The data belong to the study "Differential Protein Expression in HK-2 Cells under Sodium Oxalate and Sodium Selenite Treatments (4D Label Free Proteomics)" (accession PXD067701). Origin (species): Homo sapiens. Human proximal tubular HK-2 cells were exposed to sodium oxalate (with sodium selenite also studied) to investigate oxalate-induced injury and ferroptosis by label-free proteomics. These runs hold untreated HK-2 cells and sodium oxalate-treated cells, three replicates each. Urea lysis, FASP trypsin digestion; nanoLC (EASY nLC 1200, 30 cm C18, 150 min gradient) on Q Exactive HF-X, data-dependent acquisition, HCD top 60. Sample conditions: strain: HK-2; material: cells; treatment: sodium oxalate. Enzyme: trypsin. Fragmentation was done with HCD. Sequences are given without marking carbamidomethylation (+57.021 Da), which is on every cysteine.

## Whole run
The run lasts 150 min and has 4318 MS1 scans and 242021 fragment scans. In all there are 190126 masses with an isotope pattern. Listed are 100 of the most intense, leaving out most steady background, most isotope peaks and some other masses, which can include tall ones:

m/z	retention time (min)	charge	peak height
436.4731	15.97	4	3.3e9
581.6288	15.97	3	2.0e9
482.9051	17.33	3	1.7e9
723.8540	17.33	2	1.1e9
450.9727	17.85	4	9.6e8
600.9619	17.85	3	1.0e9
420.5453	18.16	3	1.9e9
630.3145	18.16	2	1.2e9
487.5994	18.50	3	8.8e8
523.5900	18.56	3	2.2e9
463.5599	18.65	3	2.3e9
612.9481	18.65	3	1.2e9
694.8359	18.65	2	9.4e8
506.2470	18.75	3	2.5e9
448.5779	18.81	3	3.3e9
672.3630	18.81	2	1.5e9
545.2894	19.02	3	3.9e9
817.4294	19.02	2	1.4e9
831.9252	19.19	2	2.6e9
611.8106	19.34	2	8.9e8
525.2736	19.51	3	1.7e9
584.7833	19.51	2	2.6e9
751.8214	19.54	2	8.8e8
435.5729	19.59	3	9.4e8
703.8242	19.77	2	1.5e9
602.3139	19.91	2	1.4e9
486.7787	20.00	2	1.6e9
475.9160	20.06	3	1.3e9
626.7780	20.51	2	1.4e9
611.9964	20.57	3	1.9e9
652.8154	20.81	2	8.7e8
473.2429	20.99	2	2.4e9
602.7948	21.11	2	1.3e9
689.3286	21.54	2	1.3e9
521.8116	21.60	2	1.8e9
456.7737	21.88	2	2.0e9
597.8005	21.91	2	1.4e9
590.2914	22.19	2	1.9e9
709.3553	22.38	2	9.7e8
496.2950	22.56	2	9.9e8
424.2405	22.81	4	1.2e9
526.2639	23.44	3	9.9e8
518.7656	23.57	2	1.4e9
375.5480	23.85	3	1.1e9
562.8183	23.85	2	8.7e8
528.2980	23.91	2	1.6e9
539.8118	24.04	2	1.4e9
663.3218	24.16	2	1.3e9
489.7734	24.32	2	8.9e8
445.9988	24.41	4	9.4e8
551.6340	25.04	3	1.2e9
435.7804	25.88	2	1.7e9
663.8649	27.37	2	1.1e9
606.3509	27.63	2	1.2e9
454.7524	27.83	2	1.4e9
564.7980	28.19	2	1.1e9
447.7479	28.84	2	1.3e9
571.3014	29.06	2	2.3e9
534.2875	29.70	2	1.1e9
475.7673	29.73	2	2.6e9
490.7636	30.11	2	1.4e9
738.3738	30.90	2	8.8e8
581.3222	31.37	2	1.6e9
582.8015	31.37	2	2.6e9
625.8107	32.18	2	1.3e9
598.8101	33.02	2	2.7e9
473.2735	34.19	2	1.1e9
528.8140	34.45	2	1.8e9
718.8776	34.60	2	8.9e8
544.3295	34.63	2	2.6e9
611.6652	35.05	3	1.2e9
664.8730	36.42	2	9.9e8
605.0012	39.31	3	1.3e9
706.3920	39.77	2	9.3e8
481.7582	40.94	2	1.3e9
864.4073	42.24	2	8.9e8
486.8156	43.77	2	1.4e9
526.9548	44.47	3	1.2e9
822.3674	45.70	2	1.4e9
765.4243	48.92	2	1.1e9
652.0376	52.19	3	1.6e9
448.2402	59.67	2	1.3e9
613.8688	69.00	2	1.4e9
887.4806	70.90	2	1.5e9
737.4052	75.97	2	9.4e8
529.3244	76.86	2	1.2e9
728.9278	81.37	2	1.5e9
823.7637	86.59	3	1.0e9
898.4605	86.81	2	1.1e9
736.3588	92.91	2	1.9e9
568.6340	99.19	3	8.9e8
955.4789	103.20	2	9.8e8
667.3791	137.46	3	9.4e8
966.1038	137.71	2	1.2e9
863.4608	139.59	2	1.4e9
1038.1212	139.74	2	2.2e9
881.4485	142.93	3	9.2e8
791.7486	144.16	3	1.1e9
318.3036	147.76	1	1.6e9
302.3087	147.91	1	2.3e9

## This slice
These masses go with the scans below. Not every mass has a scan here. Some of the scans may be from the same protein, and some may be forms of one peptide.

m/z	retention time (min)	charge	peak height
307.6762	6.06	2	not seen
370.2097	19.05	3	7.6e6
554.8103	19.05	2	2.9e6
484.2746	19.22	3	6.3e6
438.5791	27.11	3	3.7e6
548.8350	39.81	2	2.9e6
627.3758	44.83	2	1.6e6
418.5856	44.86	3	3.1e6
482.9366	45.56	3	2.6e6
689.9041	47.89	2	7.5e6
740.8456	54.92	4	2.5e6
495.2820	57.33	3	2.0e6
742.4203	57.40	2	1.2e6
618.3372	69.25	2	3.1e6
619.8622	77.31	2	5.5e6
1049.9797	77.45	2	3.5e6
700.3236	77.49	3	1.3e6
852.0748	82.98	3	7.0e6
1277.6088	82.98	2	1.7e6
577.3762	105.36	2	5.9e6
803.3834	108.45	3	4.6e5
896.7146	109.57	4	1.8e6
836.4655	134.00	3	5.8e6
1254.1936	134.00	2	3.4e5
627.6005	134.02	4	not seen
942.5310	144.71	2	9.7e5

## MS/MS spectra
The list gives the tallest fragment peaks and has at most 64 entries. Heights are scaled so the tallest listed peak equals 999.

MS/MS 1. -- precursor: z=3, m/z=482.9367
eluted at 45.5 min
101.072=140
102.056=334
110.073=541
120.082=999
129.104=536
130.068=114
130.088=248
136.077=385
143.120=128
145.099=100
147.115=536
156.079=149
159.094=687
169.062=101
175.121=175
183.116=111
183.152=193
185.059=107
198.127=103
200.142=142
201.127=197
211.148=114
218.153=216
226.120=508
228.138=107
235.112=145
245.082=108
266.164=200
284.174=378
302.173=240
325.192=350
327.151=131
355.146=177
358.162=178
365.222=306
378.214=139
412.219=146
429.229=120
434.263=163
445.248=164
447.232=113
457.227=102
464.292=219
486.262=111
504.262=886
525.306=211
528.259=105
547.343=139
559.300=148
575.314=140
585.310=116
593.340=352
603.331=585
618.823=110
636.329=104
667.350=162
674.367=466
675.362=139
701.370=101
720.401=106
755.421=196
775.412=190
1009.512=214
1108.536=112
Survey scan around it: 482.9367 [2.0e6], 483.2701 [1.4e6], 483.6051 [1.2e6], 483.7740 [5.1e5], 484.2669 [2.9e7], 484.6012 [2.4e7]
Sequence: LPQVSFTAVGYHK, probability 99%
From: BOS complex subunit NOMO1 (NOMO1, Q15155) (or a close relative)
What each peak is: immonium F at 120.082, y(4) at 504.262, y(5) at 603.331, immonium H at 110.073, y(1)-H2O at 129.104, y(1) at 147.115, internal-PQ at 226.120, y(6) at 674.367, immonium Y at 136.077, y(2) at 284.174, y(1)-NH3 at 130.088, y(5)++ at 302.173, y(9) at 1009.512, b(5) at 525.306, y(2)-H2O at 266.164, b(7)-H2O at 755.421, a(2) at 183.152, y(7) at 775.412, y(12)++ at 667.350, internal-PQVS at 412.219, internal-SF at 235.112, internal-QV-CO at 200.142, immonium Q at 101.072, y(3)-H2O at 429.229, b(2) at 211.148, y(3) at 447.232, y(11)++ at 618.823, internal-QV at 228.138

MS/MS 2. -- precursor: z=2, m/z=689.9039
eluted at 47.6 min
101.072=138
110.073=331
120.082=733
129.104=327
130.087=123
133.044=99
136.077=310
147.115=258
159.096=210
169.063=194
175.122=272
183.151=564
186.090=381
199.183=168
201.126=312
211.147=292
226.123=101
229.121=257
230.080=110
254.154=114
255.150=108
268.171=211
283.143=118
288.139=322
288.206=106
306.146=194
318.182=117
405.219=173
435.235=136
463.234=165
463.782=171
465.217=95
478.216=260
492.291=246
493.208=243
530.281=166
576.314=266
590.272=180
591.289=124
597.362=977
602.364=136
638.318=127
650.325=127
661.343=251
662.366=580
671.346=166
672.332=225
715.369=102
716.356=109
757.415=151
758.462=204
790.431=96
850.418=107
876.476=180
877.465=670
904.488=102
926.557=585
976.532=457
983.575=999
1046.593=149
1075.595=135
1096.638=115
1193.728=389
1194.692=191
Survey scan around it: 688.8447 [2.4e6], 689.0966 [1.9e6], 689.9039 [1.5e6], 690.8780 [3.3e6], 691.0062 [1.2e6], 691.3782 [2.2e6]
Sequence: GQPLGPAGVQVSLR, probability 99%
From: BOS complex subunit NOMO1 (NOMO1, Q15155) (or a close relative)
What each peak is: y(10) at 983.575, y(12)++ at 597.362, y(9) at 926.557, y(12) at 1193.728, b(2) at 186.090, y(1) at 175.122, b(8)-NH3 at 661.343, y(10)++ at 492.291, internal-PLG at 268.171, y(7) at 758.462, b(2)-NH3 at 169.063, y(9)++ at 463.782, immonium Q at 101.072, b(5)-H2O at 435.235, y(5) at 602.364, b(3) at 283.143, a(3) at 255.150, y(2) at 288.206, internal-GPA at 226.123

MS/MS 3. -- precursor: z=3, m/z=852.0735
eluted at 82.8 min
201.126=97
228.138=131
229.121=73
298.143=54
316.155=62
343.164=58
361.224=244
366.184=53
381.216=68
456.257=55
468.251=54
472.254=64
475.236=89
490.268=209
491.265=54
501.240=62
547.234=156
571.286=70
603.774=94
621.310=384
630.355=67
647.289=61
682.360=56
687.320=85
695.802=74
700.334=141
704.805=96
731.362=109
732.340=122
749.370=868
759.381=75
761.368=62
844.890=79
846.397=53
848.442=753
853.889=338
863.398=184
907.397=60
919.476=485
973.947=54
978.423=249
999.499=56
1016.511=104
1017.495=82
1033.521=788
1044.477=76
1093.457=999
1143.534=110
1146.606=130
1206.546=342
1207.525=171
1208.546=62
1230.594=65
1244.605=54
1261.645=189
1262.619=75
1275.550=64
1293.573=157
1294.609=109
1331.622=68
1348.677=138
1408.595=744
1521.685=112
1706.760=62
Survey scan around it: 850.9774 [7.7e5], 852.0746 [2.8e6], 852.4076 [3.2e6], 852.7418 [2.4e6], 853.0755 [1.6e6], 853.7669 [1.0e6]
Sequence: DALRDEYDDLSDLNAVQMESVR, probability 99%
From: Membrane-associated progesterone receptor component 2 (PGRMC2, O15173)
What each peak is: b(9) at 1093.457, y(6) at 749.370, y(9) at 1033.521, y(7) at 848.442, b(12) at 1408.595, y(8) at 919.476, y(5) at 621.310, b(10) at 1206.546, b(15)++ at 853.889, b(8) at 978.423, y(3) at 361.224, y(4) at 490.268, y(11) at 1261.645, b(7) at 863.398, b(11) at 1293.573, b(9)++ at 547.234, b(6) at 700.334, y(12) at 1348.677, internal-LN at 228.138, y(10) at 1146.606, y(6)-NH3 at 732.340, b(13) at 1521.685, y(6)-H2O at 731.362, internal-LS at 201.126, b(12)++ at 704.805, b(10)++ at 603.774, b(15)-H2O++ at 844.890, b(12)-H2O++ at 695.802, internal-DL at 229.121, b(5) at 571.286, y(4)-H2O at 472.254, b(11)-H2O at 1275.550, internal-DLS at 316.155, b(15) at 1706.760, b(11)++ at 647.289, internal-DLN at 343.164, b(4) at 456.257, internal-DLS-H2O at 298.143, y(11)-NH3 at 1244.605, y(15)++ at 846.397, y(6)-H2O++ at 366.184

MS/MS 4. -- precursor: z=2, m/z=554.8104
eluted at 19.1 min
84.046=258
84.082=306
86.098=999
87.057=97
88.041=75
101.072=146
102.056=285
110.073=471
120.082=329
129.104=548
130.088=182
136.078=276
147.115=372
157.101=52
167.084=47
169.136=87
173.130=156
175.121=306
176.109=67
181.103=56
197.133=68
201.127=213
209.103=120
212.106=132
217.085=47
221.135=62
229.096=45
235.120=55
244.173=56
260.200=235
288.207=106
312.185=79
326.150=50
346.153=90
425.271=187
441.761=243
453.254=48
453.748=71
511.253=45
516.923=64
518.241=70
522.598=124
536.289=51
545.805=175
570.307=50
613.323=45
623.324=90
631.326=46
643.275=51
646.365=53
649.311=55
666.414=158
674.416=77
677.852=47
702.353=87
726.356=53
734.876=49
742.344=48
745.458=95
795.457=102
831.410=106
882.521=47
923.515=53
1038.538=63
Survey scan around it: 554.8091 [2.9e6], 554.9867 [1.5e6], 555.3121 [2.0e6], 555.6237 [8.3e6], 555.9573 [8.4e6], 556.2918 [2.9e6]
Sequence: EPHATIAEIK, probability 99%
From: Very-long-chain enoyl-CoA reductase (TECR, Q9NZ01)
What each peak is: immonium L/I at 86.098, y(1)-H2O at 129.104, immonium H at 110.073, y(1) at 147.115, immonium K-NH3 at 84.082, a(1) at 102.056, immonium E-H2O at 84.046, y(8)++ at 441.761, y(2) at 260.200, y(1)-NH3 at 130.088, prec-H2O++ at 545.805, b(8)-H2O at 831.410, y(7) at 745.458, b(3)-H2O at 346.153, y(6) at 674.416, b(5)-H2O at 518.241, internal-PH at 235.120, y(8) at 882.521, b(6)-H2O at 631.326

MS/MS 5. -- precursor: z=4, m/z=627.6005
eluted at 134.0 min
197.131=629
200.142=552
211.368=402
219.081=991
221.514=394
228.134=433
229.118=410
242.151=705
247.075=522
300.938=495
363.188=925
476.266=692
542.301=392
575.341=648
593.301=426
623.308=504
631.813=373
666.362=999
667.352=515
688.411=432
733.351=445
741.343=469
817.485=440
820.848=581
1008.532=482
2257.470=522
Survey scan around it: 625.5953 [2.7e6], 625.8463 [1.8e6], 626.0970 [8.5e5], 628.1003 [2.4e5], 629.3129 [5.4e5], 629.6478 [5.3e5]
Sequence: AGLFLEGQIHPELEGVEIVISEK, probability 60%
From: BOS complex subunit NOMO1 (NOMO1, Q15155) (or a close relative), if the peptide is right
What each peak is: y(3) at 363.188, b(3) at 242.151, y(4) at 476.266, y(5) at 575.341, y(6) at 688.411

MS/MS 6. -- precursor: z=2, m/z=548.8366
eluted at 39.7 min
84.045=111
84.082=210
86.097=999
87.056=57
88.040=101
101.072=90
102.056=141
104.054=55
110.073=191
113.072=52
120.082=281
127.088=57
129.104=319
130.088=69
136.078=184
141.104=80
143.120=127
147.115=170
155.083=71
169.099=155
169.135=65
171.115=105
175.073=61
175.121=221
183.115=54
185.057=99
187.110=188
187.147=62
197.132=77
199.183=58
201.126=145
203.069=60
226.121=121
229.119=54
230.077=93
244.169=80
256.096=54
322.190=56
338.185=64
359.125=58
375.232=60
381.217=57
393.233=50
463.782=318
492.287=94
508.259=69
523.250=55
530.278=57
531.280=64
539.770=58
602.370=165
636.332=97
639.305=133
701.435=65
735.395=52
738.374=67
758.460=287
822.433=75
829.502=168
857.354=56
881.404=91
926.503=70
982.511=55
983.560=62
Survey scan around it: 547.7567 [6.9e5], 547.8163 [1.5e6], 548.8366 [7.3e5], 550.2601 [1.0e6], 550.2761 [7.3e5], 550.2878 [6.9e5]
Against scan 2, this peptide measures about 282.13 Da lighter. The peaks in common include that scan's y(1), y(5), y(7), y(9)++, y(10) and y(10)++.
Sequence: LGPAGVQVSLR, probability 99%
From: BOS complex subunit NOMO1 (NOMO1, Q15155) (or a close relative)
What each peak is: immonium L/I at 86.097, y(9)++ at 463.782, y(7) at 758.460, y(1) at 175.121, y(8) at 829.502, y(5) at 602.370, a(2) at 143.120, internal-GPA at 226.121, immonium Q-NH3 at 84.045, b(2) at 171.115, y(10)++ at 492.287, immonium Q at 101.072, y(6) at 701.435, y(10) at 983.560, y(3) at 375.232

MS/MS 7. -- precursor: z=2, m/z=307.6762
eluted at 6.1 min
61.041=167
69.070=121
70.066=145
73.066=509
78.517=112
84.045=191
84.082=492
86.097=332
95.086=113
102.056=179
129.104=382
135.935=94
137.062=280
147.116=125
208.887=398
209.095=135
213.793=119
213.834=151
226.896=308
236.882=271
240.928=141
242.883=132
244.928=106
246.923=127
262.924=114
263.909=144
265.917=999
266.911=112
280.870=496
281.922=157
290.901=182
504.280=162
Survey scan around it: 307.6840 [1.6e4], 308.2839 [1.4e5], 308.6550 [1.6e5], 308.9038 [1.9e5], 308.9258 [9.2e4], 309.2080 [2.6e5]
Sequence: none found

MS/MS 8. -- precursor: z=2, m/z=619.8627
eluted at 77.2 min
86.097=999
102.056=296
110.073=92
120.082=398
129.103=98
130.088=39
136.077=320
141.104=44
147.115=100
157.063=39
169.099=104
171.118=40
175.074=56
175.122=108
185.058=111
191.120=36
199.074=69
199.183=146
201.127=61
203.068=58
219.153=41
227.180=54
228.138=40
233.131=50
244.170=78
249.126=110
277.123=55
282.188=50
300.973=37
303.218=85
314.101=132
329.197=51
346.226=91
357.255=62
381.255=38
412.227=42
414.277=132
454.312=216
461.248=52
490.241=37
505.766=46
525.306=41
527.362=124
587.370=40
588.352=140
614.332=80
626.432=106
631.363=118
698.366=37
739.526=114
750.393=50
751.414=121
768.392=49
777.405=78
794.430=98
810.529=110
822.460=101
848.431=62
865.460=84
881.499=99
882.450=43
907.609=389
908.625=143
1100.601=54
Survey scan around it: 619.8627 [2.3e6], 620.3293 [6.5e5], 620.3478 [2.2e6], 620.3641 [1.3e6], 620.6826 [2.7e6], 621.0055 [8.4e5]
Sequence: DSEPALVLGPLK, probability 99%
From: BOS complex subunit NOMO1 (NOMO1, Q15155) (or a close relative)
What each peak is: immonium L/I at 86.097, y(9) at 907.609, immonium E at 102.056, y(9)++ at 454.312, y(4) at 414.277, b(3)-H2O at 314.101, y(5) at 527.362, b(2)-H2O at 185.058, y(6) at 626.432, y(1) at 147.115, y(1)-H2O at 129.103, y(3) at 357.255, b(2) at 203.068, a(2) at 175.074, y(1)-NH3 at 130.088, internal-PALV at 381.255

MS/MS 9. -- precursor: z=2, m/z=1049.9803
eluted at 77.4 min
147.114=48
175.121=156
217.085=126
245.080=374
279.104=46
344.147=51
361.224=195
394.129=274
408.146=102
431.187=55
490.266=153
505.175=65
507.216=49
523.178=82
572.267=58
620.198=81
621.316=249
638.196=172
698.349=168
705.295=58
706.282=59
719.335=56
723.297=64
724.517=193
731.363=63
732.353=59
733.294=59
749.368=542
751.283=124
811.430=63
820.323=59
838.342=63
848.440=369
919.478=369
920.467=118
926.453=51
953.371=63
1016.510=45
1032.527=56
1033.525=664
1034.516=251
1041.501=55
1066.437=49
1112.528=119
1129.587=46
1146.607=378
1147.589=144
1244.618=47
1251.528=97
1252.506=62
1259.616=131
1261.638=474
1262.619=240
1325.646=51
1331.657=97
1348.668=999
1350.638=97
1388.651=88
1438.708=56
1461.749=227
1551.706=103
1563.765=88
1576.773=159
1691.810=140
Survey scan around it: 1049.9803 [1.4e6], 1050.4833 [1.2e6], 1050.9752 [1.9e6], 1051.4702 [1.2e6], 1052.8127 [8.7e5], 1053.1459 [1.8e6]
Relative to scan 3, the neutral mass is about 455.25 Da lighter. Shared peaks include that scan's y(5), y(6), y(7), y(8), y(9), y(10), y(11) and y(12). Shifted by that mass: that scan's b(6) to 245.080 (b(2) here), b(7) to 408.146 (b(3) here), b(8) to 523.178 (b(4) here), b(9) to 638.196 (b(5) here), b(10) to 751.283 (b(6) here).
Sequence: DEYDDLSDLNAVQMESVR, probability 99%
From: Membrane-associated progesterone receptor component 2 (PGRMC2, O15173)
What each peak is: y(12) at 1348.668, y(9) at 1033.525, y(6) at 749.368, y(11) at 1261.638, y(10) at 1146.607, b(2) at 245.080, y(8) at 919.478, y(7) at 848.440, internal-YDD at 394.129, y(5) at 621.316, y(13) at 1461.749, y(3) at 361.224, b(5) at 638.196, y(14) at 1576.773, y(1) at 175.121, y(4) at 490.266, y(15) at 1691.810, a(2) at 217.085, b(6) at 751.283, b(3) at 408.146, b(11) at 1251.528, y(12)-NH3 at 1331.657, b(4) at 523.178, b(5)-H2O at 620.198, y(6)-H2O at 731.363, y(6)-NH3 at 732.353, internal-DDL at 344.147, internal-YDDL at 507.216, b(9) at 1066.437, y(11)-NH3 at 1244.618, y(10)-NH3 at 1129.587

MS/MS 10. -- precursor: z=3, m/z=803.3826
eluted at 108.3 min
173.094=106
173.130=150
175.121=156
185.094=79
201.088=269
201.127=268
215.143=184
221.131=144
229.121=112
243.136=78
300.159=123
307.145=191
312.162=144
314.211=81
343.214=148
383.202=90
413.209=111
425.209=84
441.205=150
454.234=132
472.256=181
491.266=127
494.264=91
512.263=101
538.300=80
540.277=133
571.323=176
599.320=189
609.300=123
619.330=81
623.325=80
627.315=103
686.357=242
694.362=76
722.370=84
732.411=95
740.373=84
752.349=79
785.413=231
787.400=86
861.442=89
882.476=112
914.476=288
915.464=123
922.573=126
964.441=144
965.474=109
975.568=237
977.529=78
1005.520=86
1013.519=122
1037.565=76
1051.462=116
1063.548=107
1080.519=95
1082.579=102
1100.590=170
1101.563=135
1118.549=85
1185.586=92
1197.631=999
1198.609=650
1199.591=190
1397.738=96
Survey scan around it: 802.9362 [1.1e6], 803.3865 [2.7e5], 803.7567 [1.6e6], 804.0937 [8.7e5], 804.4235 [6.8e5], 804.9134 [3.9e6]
Sequence: YGGFLLASYDEDSEELQAICK, probability 90%
From: DNA ligase 1 (LIG1, P18858)
What each peak is: y(2) at 307.145, y(4) at 491.266, y(6) at 732.411, y(7) at 861.442, y(5) at 619.330

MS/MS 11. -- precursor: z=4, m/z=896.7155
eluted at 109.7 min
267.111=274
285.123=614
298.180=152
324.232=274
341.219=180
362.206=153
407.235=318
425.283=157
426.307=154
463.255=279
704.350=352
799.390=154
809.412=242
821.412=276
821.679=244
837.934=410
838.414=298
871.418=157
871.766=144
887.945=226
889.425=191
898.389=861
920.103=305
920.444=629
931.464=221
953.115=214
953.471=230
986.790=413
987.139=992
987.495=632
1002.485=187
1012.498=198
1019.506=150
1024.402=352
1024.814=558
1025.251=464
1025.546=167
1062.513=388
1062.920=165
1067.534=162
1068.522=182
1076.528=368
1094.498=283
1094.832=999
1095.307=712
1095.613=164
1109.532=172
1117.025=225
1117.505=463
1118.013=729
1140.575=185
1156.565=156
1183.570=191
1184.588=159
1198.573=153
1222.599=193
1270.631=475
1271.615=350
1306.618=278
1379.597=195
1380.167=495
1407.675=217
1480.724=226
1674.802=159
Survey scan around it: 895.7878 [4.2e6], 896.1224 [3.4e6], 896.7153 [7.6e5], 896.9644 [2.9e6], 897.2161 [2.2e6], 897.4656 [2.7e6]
Sequence: GASSPLITVFTDDKGAYSVGPLHSDLEYTVTSQK, probability 90%
From: BOS complex subunit NOMO1 (NOMO1, Q15155) (or a close relative)
What each peak is: y(25)+++ 13C at 920.444, b(4)-H2O at 285.123, y(11) at 1270.631, y(15)++ at 837.934, y(20)++ at 1076.528, y(12)++ at 704.350, y(25)+++ at 920.103, y(4) at 463.255, y(14)++ at 809.412, y(12) at 1407.675, y(18)++ at 1012.498, y(10) at 1183.570, y(21)++ at 1140.575, y(20)-H2O++ at 1067.534, y(15) at 1674.802, y(3) at 362.206

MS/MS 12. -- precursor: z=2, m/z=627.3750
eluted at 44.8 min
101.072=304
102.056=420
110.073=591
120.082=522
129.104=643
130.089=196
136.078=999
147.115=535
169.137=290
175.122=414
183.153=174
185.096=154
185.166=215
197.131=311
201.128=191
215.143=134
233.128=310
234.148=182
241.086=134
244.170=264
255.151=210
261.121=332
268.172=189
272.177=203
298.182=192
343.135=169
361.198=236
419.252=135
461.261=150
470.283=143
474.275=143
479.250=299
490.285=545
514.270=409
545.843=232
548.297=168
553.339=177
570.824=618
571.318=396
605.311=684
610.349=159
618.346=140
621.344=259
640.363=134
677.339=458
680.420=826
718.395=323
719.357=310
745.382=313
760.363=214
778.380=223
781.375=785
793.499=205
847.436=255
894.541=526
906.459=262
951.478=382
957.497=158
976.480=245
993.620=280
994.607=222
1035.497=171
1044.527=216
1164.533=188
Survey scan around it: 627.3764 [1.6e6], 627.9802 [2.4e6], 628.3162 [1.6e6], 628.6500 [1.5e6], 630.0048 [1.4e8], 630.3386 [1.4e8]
Sequence: YPVTIPLHVSK, probability 99%
From: Raftlin (RFTN1, Q14699)
What each peak is: immonium Y at 136.078, y(6) at 680.420, y(1)-H2O at 129.104, immonium H at 110.073, y(1) at 147.115, y(8) at 894.541, b(2) at 261.121, a(2) at 233.128, y(9) at 993.620, y(10)++ at 545.843, y(7) at 793.499, y(1)-NH3 at 130.089, y(2) at 234.148, b(8)++ at 461.261, y(4) at 470.283

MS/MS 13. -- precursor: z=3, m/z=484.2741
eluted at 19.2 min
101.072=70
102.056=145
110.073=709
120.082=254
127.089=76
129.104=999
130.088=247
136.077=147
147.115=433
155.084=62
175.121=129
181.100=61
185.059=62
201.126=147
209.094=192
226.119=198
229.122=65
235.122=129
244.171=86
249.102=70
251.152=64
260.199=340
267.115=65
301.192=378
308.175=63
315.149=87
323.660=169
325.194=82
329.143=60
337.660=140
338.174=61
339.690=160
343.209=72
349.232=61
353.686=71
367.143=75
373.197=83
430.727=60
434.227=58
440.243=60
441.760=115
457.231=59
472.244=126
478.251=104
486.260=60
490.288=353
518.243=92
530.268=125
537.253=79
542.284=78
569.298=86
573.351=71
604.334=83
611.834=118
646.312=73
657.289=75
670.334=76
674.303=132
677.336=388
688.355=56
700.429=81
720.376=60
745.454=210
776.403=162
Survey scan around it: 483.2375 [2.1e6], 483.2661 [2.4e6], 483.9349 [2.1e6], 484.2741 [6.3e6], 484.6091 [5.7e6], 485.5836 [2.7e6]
Against scan 4, this peptide measures about 342.19 Da heavier. Shared peaks include scan 4's y(1), y(2), y(7) and y(8)++.
Sequence: DKVEPHATIAEIK, probability 99%
From: Very-long-chain enoyl-CoA reductase (TECR, Q9NZ01)
What each peak is: y(1)-H2O at 129.104, immonium H at 110.073, y(1) at 147.115, y(9)++ at 490.288, y(2) at 260.199, y(1)-NH3 at 130.088, y(7) at 745.454, b(2)-H2O at 226.119, immonium E at 102.056, b(4) at 472.244, y(8)++ at 441.760, b(5) at 569.298, y(11)++ at 604.334, b(3)-H2O at 325.194, b(6)++ at 353.686, b(8)-H2O++ at 430.727, b(6)-H2O at 688.355

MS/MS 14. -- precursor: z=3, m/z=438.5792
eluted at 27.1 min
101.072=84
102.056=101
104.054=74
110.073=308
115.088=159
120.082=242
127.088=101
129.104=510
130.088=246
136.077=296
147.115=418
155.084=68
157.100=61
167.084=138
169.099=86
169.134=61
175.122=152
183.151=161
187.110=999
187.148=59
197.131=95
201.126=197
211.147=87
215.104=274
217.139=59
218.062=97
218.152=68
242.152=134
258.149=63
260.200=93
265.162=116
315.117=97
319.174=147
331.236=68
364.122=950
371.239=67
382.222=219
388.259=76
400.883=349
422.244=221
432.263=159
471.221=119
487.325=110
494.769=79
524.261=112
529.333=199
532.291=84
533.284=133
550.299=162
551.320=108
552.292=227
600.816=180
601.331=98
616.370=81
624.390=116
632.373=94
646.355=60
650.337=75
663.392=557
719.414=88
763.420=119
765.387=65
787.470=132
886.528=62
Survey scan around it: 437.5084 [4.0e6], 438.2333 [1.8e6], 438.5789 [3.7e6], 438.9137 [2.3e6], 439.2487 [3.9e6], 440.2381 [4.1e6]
Sequence: LPGCVYHVQLK, probability 99%
From: BOS complex subunit NOMO1 (NOMO1, Q15155) (or a close relative)
What each peak is: y(1)-H2O at 129.104, y(1) at 147.115, y(10)+++ at 400.883, immonium H at 110.073, immonium Y at 136.077, y(1)-NH3 at 130.088, y(9)++ at 552.292, y(10)++ at 600.816, a(2) at 183.151, y(5) at 624.390, y(4) at 487.325, internal-PGC at 315.117, y(2) at 260.200, b(2) at 211.147, immonium Q at 101.072, y(3) at 388.259, y(3)-NH3 at 371.239, y(7) at 886.528

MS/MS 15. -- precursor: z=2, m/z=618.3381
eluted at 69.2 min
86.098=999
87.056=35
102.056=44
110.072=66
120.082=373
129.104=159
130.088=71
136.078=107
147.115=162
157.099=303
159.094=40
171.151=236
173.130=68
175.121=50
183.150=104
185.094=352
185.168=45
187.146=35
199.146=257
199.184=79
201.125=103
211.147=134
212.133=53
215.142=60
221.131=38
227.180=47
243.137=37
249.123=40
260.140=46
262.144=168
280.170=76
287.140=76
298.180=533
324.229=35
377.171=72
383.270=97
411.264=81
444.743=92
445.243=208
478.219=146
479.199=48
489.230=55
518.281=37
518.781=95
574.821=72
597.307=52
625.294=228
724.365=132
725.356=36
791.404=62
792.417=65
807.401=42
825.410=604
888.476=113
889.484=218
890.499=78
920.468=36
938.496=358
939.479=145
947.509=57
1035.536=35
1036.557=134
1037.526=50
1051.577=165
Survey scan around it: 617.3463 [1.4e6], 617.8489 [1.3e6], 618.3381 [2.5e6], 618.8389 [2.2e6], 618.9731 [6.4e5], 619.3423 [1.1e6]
Sequence: SPLITVFTDDK, probability 99%
From: BOS complex subunit NOMO1 (NOMO1, Q15155) (or a close relative)
What each peak is: immonium L/I at 86.098, y(7) at 825.410, b(3) at 298.180, immonium F at 120.082, y(8) at 938.496, b(2) at 185.094, a(2) at 157.099, y(5) at 625.294, y(2) at 262.144, y(9) at 1051.577, y(1) at 147.115, y(1)-H2O at 129.104, y(4) at 478.219, internal-PL at 211.147, y(6) at 724.365, internal-PL-CO at 183.150, internal-TV at 201.125, a(4) at 383.270, b(4) at 411.264, internal-LI-CO at 199.184, b(3)-H2O at 280.170, y(10)++ at 574.821, y(3) at 377.171, y(1)-NH3 at 130.088, internal-TV-CO at 173.130, internal-IT at 215.142, internal-LI at 227.180, y(7)-H2O at 807.401, internal-IT-CO at 187.146

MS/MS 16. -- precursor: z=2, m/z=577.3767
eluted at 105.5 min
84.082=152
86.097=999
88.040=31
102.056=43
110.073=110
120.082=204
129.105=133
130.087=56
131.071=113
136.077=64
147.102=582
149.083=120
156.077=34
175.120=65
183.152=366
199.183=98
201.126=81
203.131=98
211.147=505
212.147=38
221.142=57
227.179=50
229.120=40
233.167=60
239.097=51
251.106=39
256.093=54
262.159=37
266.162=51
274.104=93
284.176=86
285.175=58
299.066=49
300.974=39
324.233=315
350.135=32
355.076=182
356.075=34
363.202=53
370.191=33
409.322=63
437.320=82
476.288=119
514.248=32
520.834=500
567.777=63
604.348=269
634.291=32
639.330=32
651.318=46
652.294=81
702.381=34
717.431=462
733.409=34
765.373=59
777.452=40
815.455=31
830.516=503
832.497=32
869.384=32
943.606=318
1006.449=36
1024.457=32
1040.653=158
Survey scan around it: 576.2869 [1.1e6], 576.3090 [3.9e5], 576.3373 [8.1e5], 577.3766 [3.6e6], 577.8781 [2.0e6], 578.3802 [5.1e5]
Sequence: IPLLLQLTSR, probability 99%
From: BOS complex subunit NOMO1 (NOMO1, Q15155) (or a close relative)
What each peak is: immonium L/I at 86.097, b(2) at 211.147, y(7) at 830.516, y(9)++ at 520.834, y(6) at 717.431, a(2) at 183.152, y(8) at 943.606, b(3) at 324.233, y(5) at 604.348, y(9) at 1040.653, y(4) at 476.288, internal-LL-CO at 199.183, b(4) at 437.320, y(1) at 175.120, a(4) at 409.322, y(3) at 363.202, internal-LL at 227.179, y(2) at 262.159

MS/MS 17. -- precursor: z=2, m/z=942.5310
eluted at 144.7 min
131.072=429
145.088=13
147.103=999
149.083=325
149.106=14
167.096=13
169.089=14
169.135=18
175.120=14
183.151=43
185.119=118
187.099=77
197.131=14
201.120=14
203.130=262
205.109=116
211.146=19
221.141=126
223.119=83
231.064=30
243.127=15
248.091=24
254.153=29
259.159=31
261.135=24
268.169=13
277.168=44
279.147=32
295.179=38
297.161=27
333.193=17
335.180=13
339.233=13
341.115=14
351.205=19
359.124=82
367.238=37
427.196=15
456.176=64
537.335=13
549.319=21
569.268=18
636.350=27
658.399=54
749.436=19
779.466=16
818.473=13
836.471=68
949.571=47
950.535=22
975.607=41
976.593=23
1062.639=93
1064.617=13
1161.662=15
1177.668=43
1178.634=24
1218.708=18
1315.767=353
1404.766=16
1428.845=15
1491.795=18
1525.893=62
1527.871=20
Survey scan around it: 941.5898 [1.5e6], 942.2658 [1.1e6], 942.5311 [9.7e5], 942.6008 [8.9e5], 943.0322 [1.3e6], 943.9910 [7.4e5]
Sequence: DDQPLPGVLLSLSGGLFR, probability 99%
From: BOS complex subunit NOMO1 (NOMO1, Q15155) (or a close relative)
What each peak is: y(13) at 1315.767, y(10) at 1062.639, b(3) at 359.124, y(8) at 836.471, b(4) at 456.176, y(15) at 1525.893, y(13)++ at 658.399, y(9) at 949.571, internal-LPGV at 367.238, b(2) at 231.064, internal-PGV at 254.153, y(6) at 636.350, y(5) at 549.319, y(7) at 749.436, b(5) at 569.268, y(12) at 1218.708, y(14) at 1428.845, b(3)-H2O at 341.115, y(1) at 175.120, internal-LPG at 268.169, y(16)-H2O++ at 818.473

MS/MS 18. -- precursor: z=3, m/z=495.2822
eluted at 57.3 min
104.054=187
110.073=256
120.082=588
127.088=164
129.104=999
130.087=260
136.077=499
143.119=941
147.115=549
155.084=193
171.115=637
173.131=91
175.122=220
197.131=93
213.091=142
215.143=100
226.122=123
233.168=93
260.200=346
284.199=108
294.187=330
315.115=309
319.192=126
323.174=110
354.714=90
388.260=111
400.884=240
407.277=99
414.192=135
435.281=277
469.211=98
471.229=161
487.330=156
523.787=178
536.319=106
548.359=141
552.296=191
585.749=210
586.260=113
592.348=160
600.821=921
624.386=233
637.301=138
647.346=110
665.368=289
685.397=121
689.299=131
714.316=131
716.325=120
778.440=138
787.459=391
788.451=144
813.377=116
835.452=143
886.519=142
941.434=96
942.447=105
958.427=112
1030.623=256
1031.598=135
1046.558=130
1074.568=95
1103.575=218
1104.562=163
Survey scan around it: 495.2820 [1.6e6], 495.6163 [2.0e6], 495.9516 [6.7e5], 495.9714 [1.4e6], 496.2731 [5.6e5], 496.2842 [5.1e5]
Relative to scan 14, the neutral mass is about 170.11 Da heavier. Shared peaks include that scan's y(2), y(3), y(4), y(5), y(7), y(9)++, y(10)++ and y(10)+++.
Sequence: GLLPGCVYHVQLK, probability 99%
From: BOS complex subunit NOMO1 (NOMO1, Q15155) (or a close relative)
What each peak is: y(1)-H2O at 129.104, a(2) at 143.119, y(10)++ at 600.821, b(2) at 171.115, y(1) at 147.115, immonium Y at 136.077, y(6) at 787.459, y(2) at 260.200, internal-PGC at 315.115, y(1)-NH3 at 130.087, immonium H at 110.073, y(10)+++ at 400.884, y(5) at 624.386, y(9) at 1103.575, internal-PG at 155.084, y(9)++ at 552.296, y(8)++ at 523.787, internal-PG-CO at 127.088, y(4) at 487.330, y(7) at 886.519, internal-PGCVYH at 714.316, y(8) at 1046.558, y(3) at 388.260, b(3) at 284.199

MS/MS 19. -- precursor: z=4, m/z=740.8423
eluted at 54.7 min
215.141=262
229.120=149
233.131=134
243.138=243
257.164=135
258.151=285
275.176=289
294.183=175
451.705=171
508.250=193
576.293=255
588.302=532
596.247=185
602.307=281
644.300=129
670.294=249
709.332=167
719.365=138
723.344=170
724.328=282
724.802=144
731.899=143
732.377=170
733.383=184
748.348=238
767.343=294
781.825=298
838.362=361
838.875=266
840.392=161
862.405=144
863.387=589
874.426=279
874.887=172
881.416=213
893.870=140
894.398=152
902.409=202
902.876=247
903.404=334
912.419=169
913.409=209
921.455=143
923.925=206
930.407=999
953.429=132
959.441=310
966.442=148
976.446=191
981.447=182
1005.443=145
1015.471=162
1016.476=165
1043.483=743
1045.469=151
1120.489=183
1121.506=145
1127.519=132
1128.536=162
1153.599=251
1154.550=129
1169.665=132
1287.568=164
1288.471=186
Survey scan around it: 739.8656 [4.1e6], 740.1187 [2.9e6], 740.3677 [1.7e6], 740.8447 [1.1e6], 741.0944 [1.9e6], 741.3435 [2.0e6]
Sequence: TDLHNEGYILELDCCSSLDHPTDQK, probability 90%
From: Raftlin (RFTN1, Q14699)
What each peak is: b(8) at 930.407, b(9) at 1043.483, y(5) at 588.302, y(14)++ at 838.362, y(16)++ at 959.441, y(13)++ at 781.825, b(7) at 767.343, y(2) at 275.176, y(2)-NH3 at 258.151, y(15)++ at 902.876, b(13)-H2O++ at 748.348, a(8) at 902.409, y(11) at 1287.568, y(7) at 840.392, y(15)-H2O++ at 893.870, y(2)-H2O at 257.164, y(10) at 1127.519, y(11)++ at 644.300

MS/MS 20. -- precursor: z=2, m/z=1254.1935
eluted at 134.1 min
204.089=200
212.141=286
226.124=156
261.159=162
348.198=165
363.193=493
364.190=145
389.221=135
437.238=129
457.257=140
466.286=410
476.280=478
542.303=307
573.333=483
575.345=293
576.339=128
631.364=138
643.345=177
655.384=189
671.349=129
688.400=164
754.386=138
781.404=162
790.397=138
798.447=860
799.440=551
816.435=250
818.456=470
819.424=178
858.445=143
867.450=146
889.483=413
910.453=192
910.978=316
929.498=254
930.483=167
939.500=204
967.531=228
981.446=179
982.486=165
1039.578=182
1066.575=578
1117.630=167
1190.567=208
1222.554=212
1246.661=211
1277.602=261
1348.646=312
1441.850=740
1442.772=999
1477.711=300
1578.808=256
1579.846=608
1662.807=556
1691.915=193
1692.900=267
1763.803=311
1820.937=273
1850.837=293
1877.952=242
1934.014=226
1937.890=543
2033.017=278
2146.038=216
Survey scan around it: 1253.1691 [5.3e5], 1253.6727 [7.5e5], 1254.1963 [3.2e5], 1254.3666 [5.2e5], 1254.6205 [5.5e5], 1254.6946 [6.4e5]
Sequence: AGLFLEGQIHPELEGVEIVISEK, probability 90%
From: BOS complex subunit NOMO1 (NOMO1, Q15155) (or a close relative)
What each peak is: b(10) at 1066.575, y(3) at 363.193, y(4) at 476.280, y(5) at 575.345, y(14) at 1578.808, b(9) at 929.498, b(8) at 816.435, y(15) at 1691.915, b(17)++ at 910.453, y(17)-NH3++ at 930.483, y(14)-NH3++ at 781.404, b(4) at 389.221

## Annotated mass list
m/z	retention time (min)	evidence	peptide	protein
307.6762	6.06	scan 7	not assigned	-
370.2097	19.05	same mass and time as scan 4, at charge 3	EPHATIAEIK	TECR
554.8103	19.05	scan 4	EPHATIAEIK	TECR
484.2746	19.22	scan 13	DKVEPHATIAEIK	TECR
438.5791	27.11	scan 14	LPGCVYHVQLK	NOMO1 (or a close relative)
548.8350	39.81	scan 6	LGPAGVQVSLR	NOMO1 (or a close relative)
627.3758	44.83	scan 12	YPVTIPLHVSK	RFTN1
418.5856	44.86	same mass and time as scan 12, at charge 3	YPVTIPLHVSK	RFTN1
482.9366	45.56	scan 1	LPQVSFTAVGYHK	NOMO1 (or a close relative)
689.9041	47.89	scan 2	GQPLGPAGVQVSLR	NOMO1 (or a close relative)
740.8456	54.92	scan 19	TDLHNEGYILELDCCSSLDHPTDQK	RFTN1
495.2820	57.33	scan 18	GLLPGCVYHVQLK	NOMO1 (or a close relative)
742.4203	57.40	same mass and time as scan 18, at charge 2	GLLPGCVYHVQLK	NOMO1 (or a close relative)
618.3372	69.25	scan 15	SPLITVFTDDK	NOMO1 (or a close relative)
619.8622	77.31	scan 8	DSEPALVLGPLK	NOMO1 (or a close relative)
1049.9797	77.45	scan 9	DEYDDLSDLNAVQMESVR	PGRMC2
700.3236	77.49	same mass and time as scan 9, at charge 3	DEYDDLSDLNAVQMESVR	PGRMC2
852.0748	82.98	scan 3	DALRDEYDDLSDLNAVQMESVR	PGRMC2
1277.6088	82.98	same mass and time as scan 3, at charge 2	DALRDEYDDLSDLNAVQMESVR	PGRMC2
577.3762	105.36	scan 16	IPLLLQLTSR	NOMO1 (or a close relative)
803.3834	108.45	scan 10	YGGFLLASYDEDSEELQAICK	LIG1
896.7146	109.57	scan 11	GASSPLITVFTDDKGAYSVGPLHSDLEYTVTSQK	NOMO1 (or a close relative)
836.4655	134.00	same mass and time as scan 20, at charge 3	AGLFLEGQIHPELEGVEIVISEK	NOMO1 (or a close relative)
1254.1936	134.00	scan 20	AGLFLEGQIHPELEGVEIVISEK	NOMO1 (or a close relative)
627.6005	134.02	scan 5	AGLFLEGQIHPELEGVEIVISEK (uncertain)	NOMO1 (or a close relative), if the peptide is right
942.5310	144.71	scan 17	DDQPLPGVLLSLSGGLFR	NOMO1 (or a close relative)

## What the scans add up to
- Scans 1, 2, 6, 8, 11, 14, 15, 16, 17, 18 and 20: 11 peptides of BOS complex subunit NOMO1 (NOMO1, Q15155). These scans cover residues 139-152, 689-700, 799-855, 886-903, 1007-1019, 1127-1139 and 1181-1190 of its 1222 residues. Each could also come from a close relative. Scan 5 may belong here too.
- Scans 3 and 9: 2 peptides of Membrane-associated progesterone receptor component 2 (PGRMC2, O15173). These scans cover residues 163-184 of its 223 residues.
- Scans 4 and 13: 2 peptides of Very-long-chain enoyl-CoA reductase (TECR, Q9NZ01). These scans cover residues 21-33 of its 308 residues.
- Scans 12 and 19: 2 peptides of Raftlin (RFTN1, Q14699). These scans cover residues 115-139 and 296-306 of its 578 residues.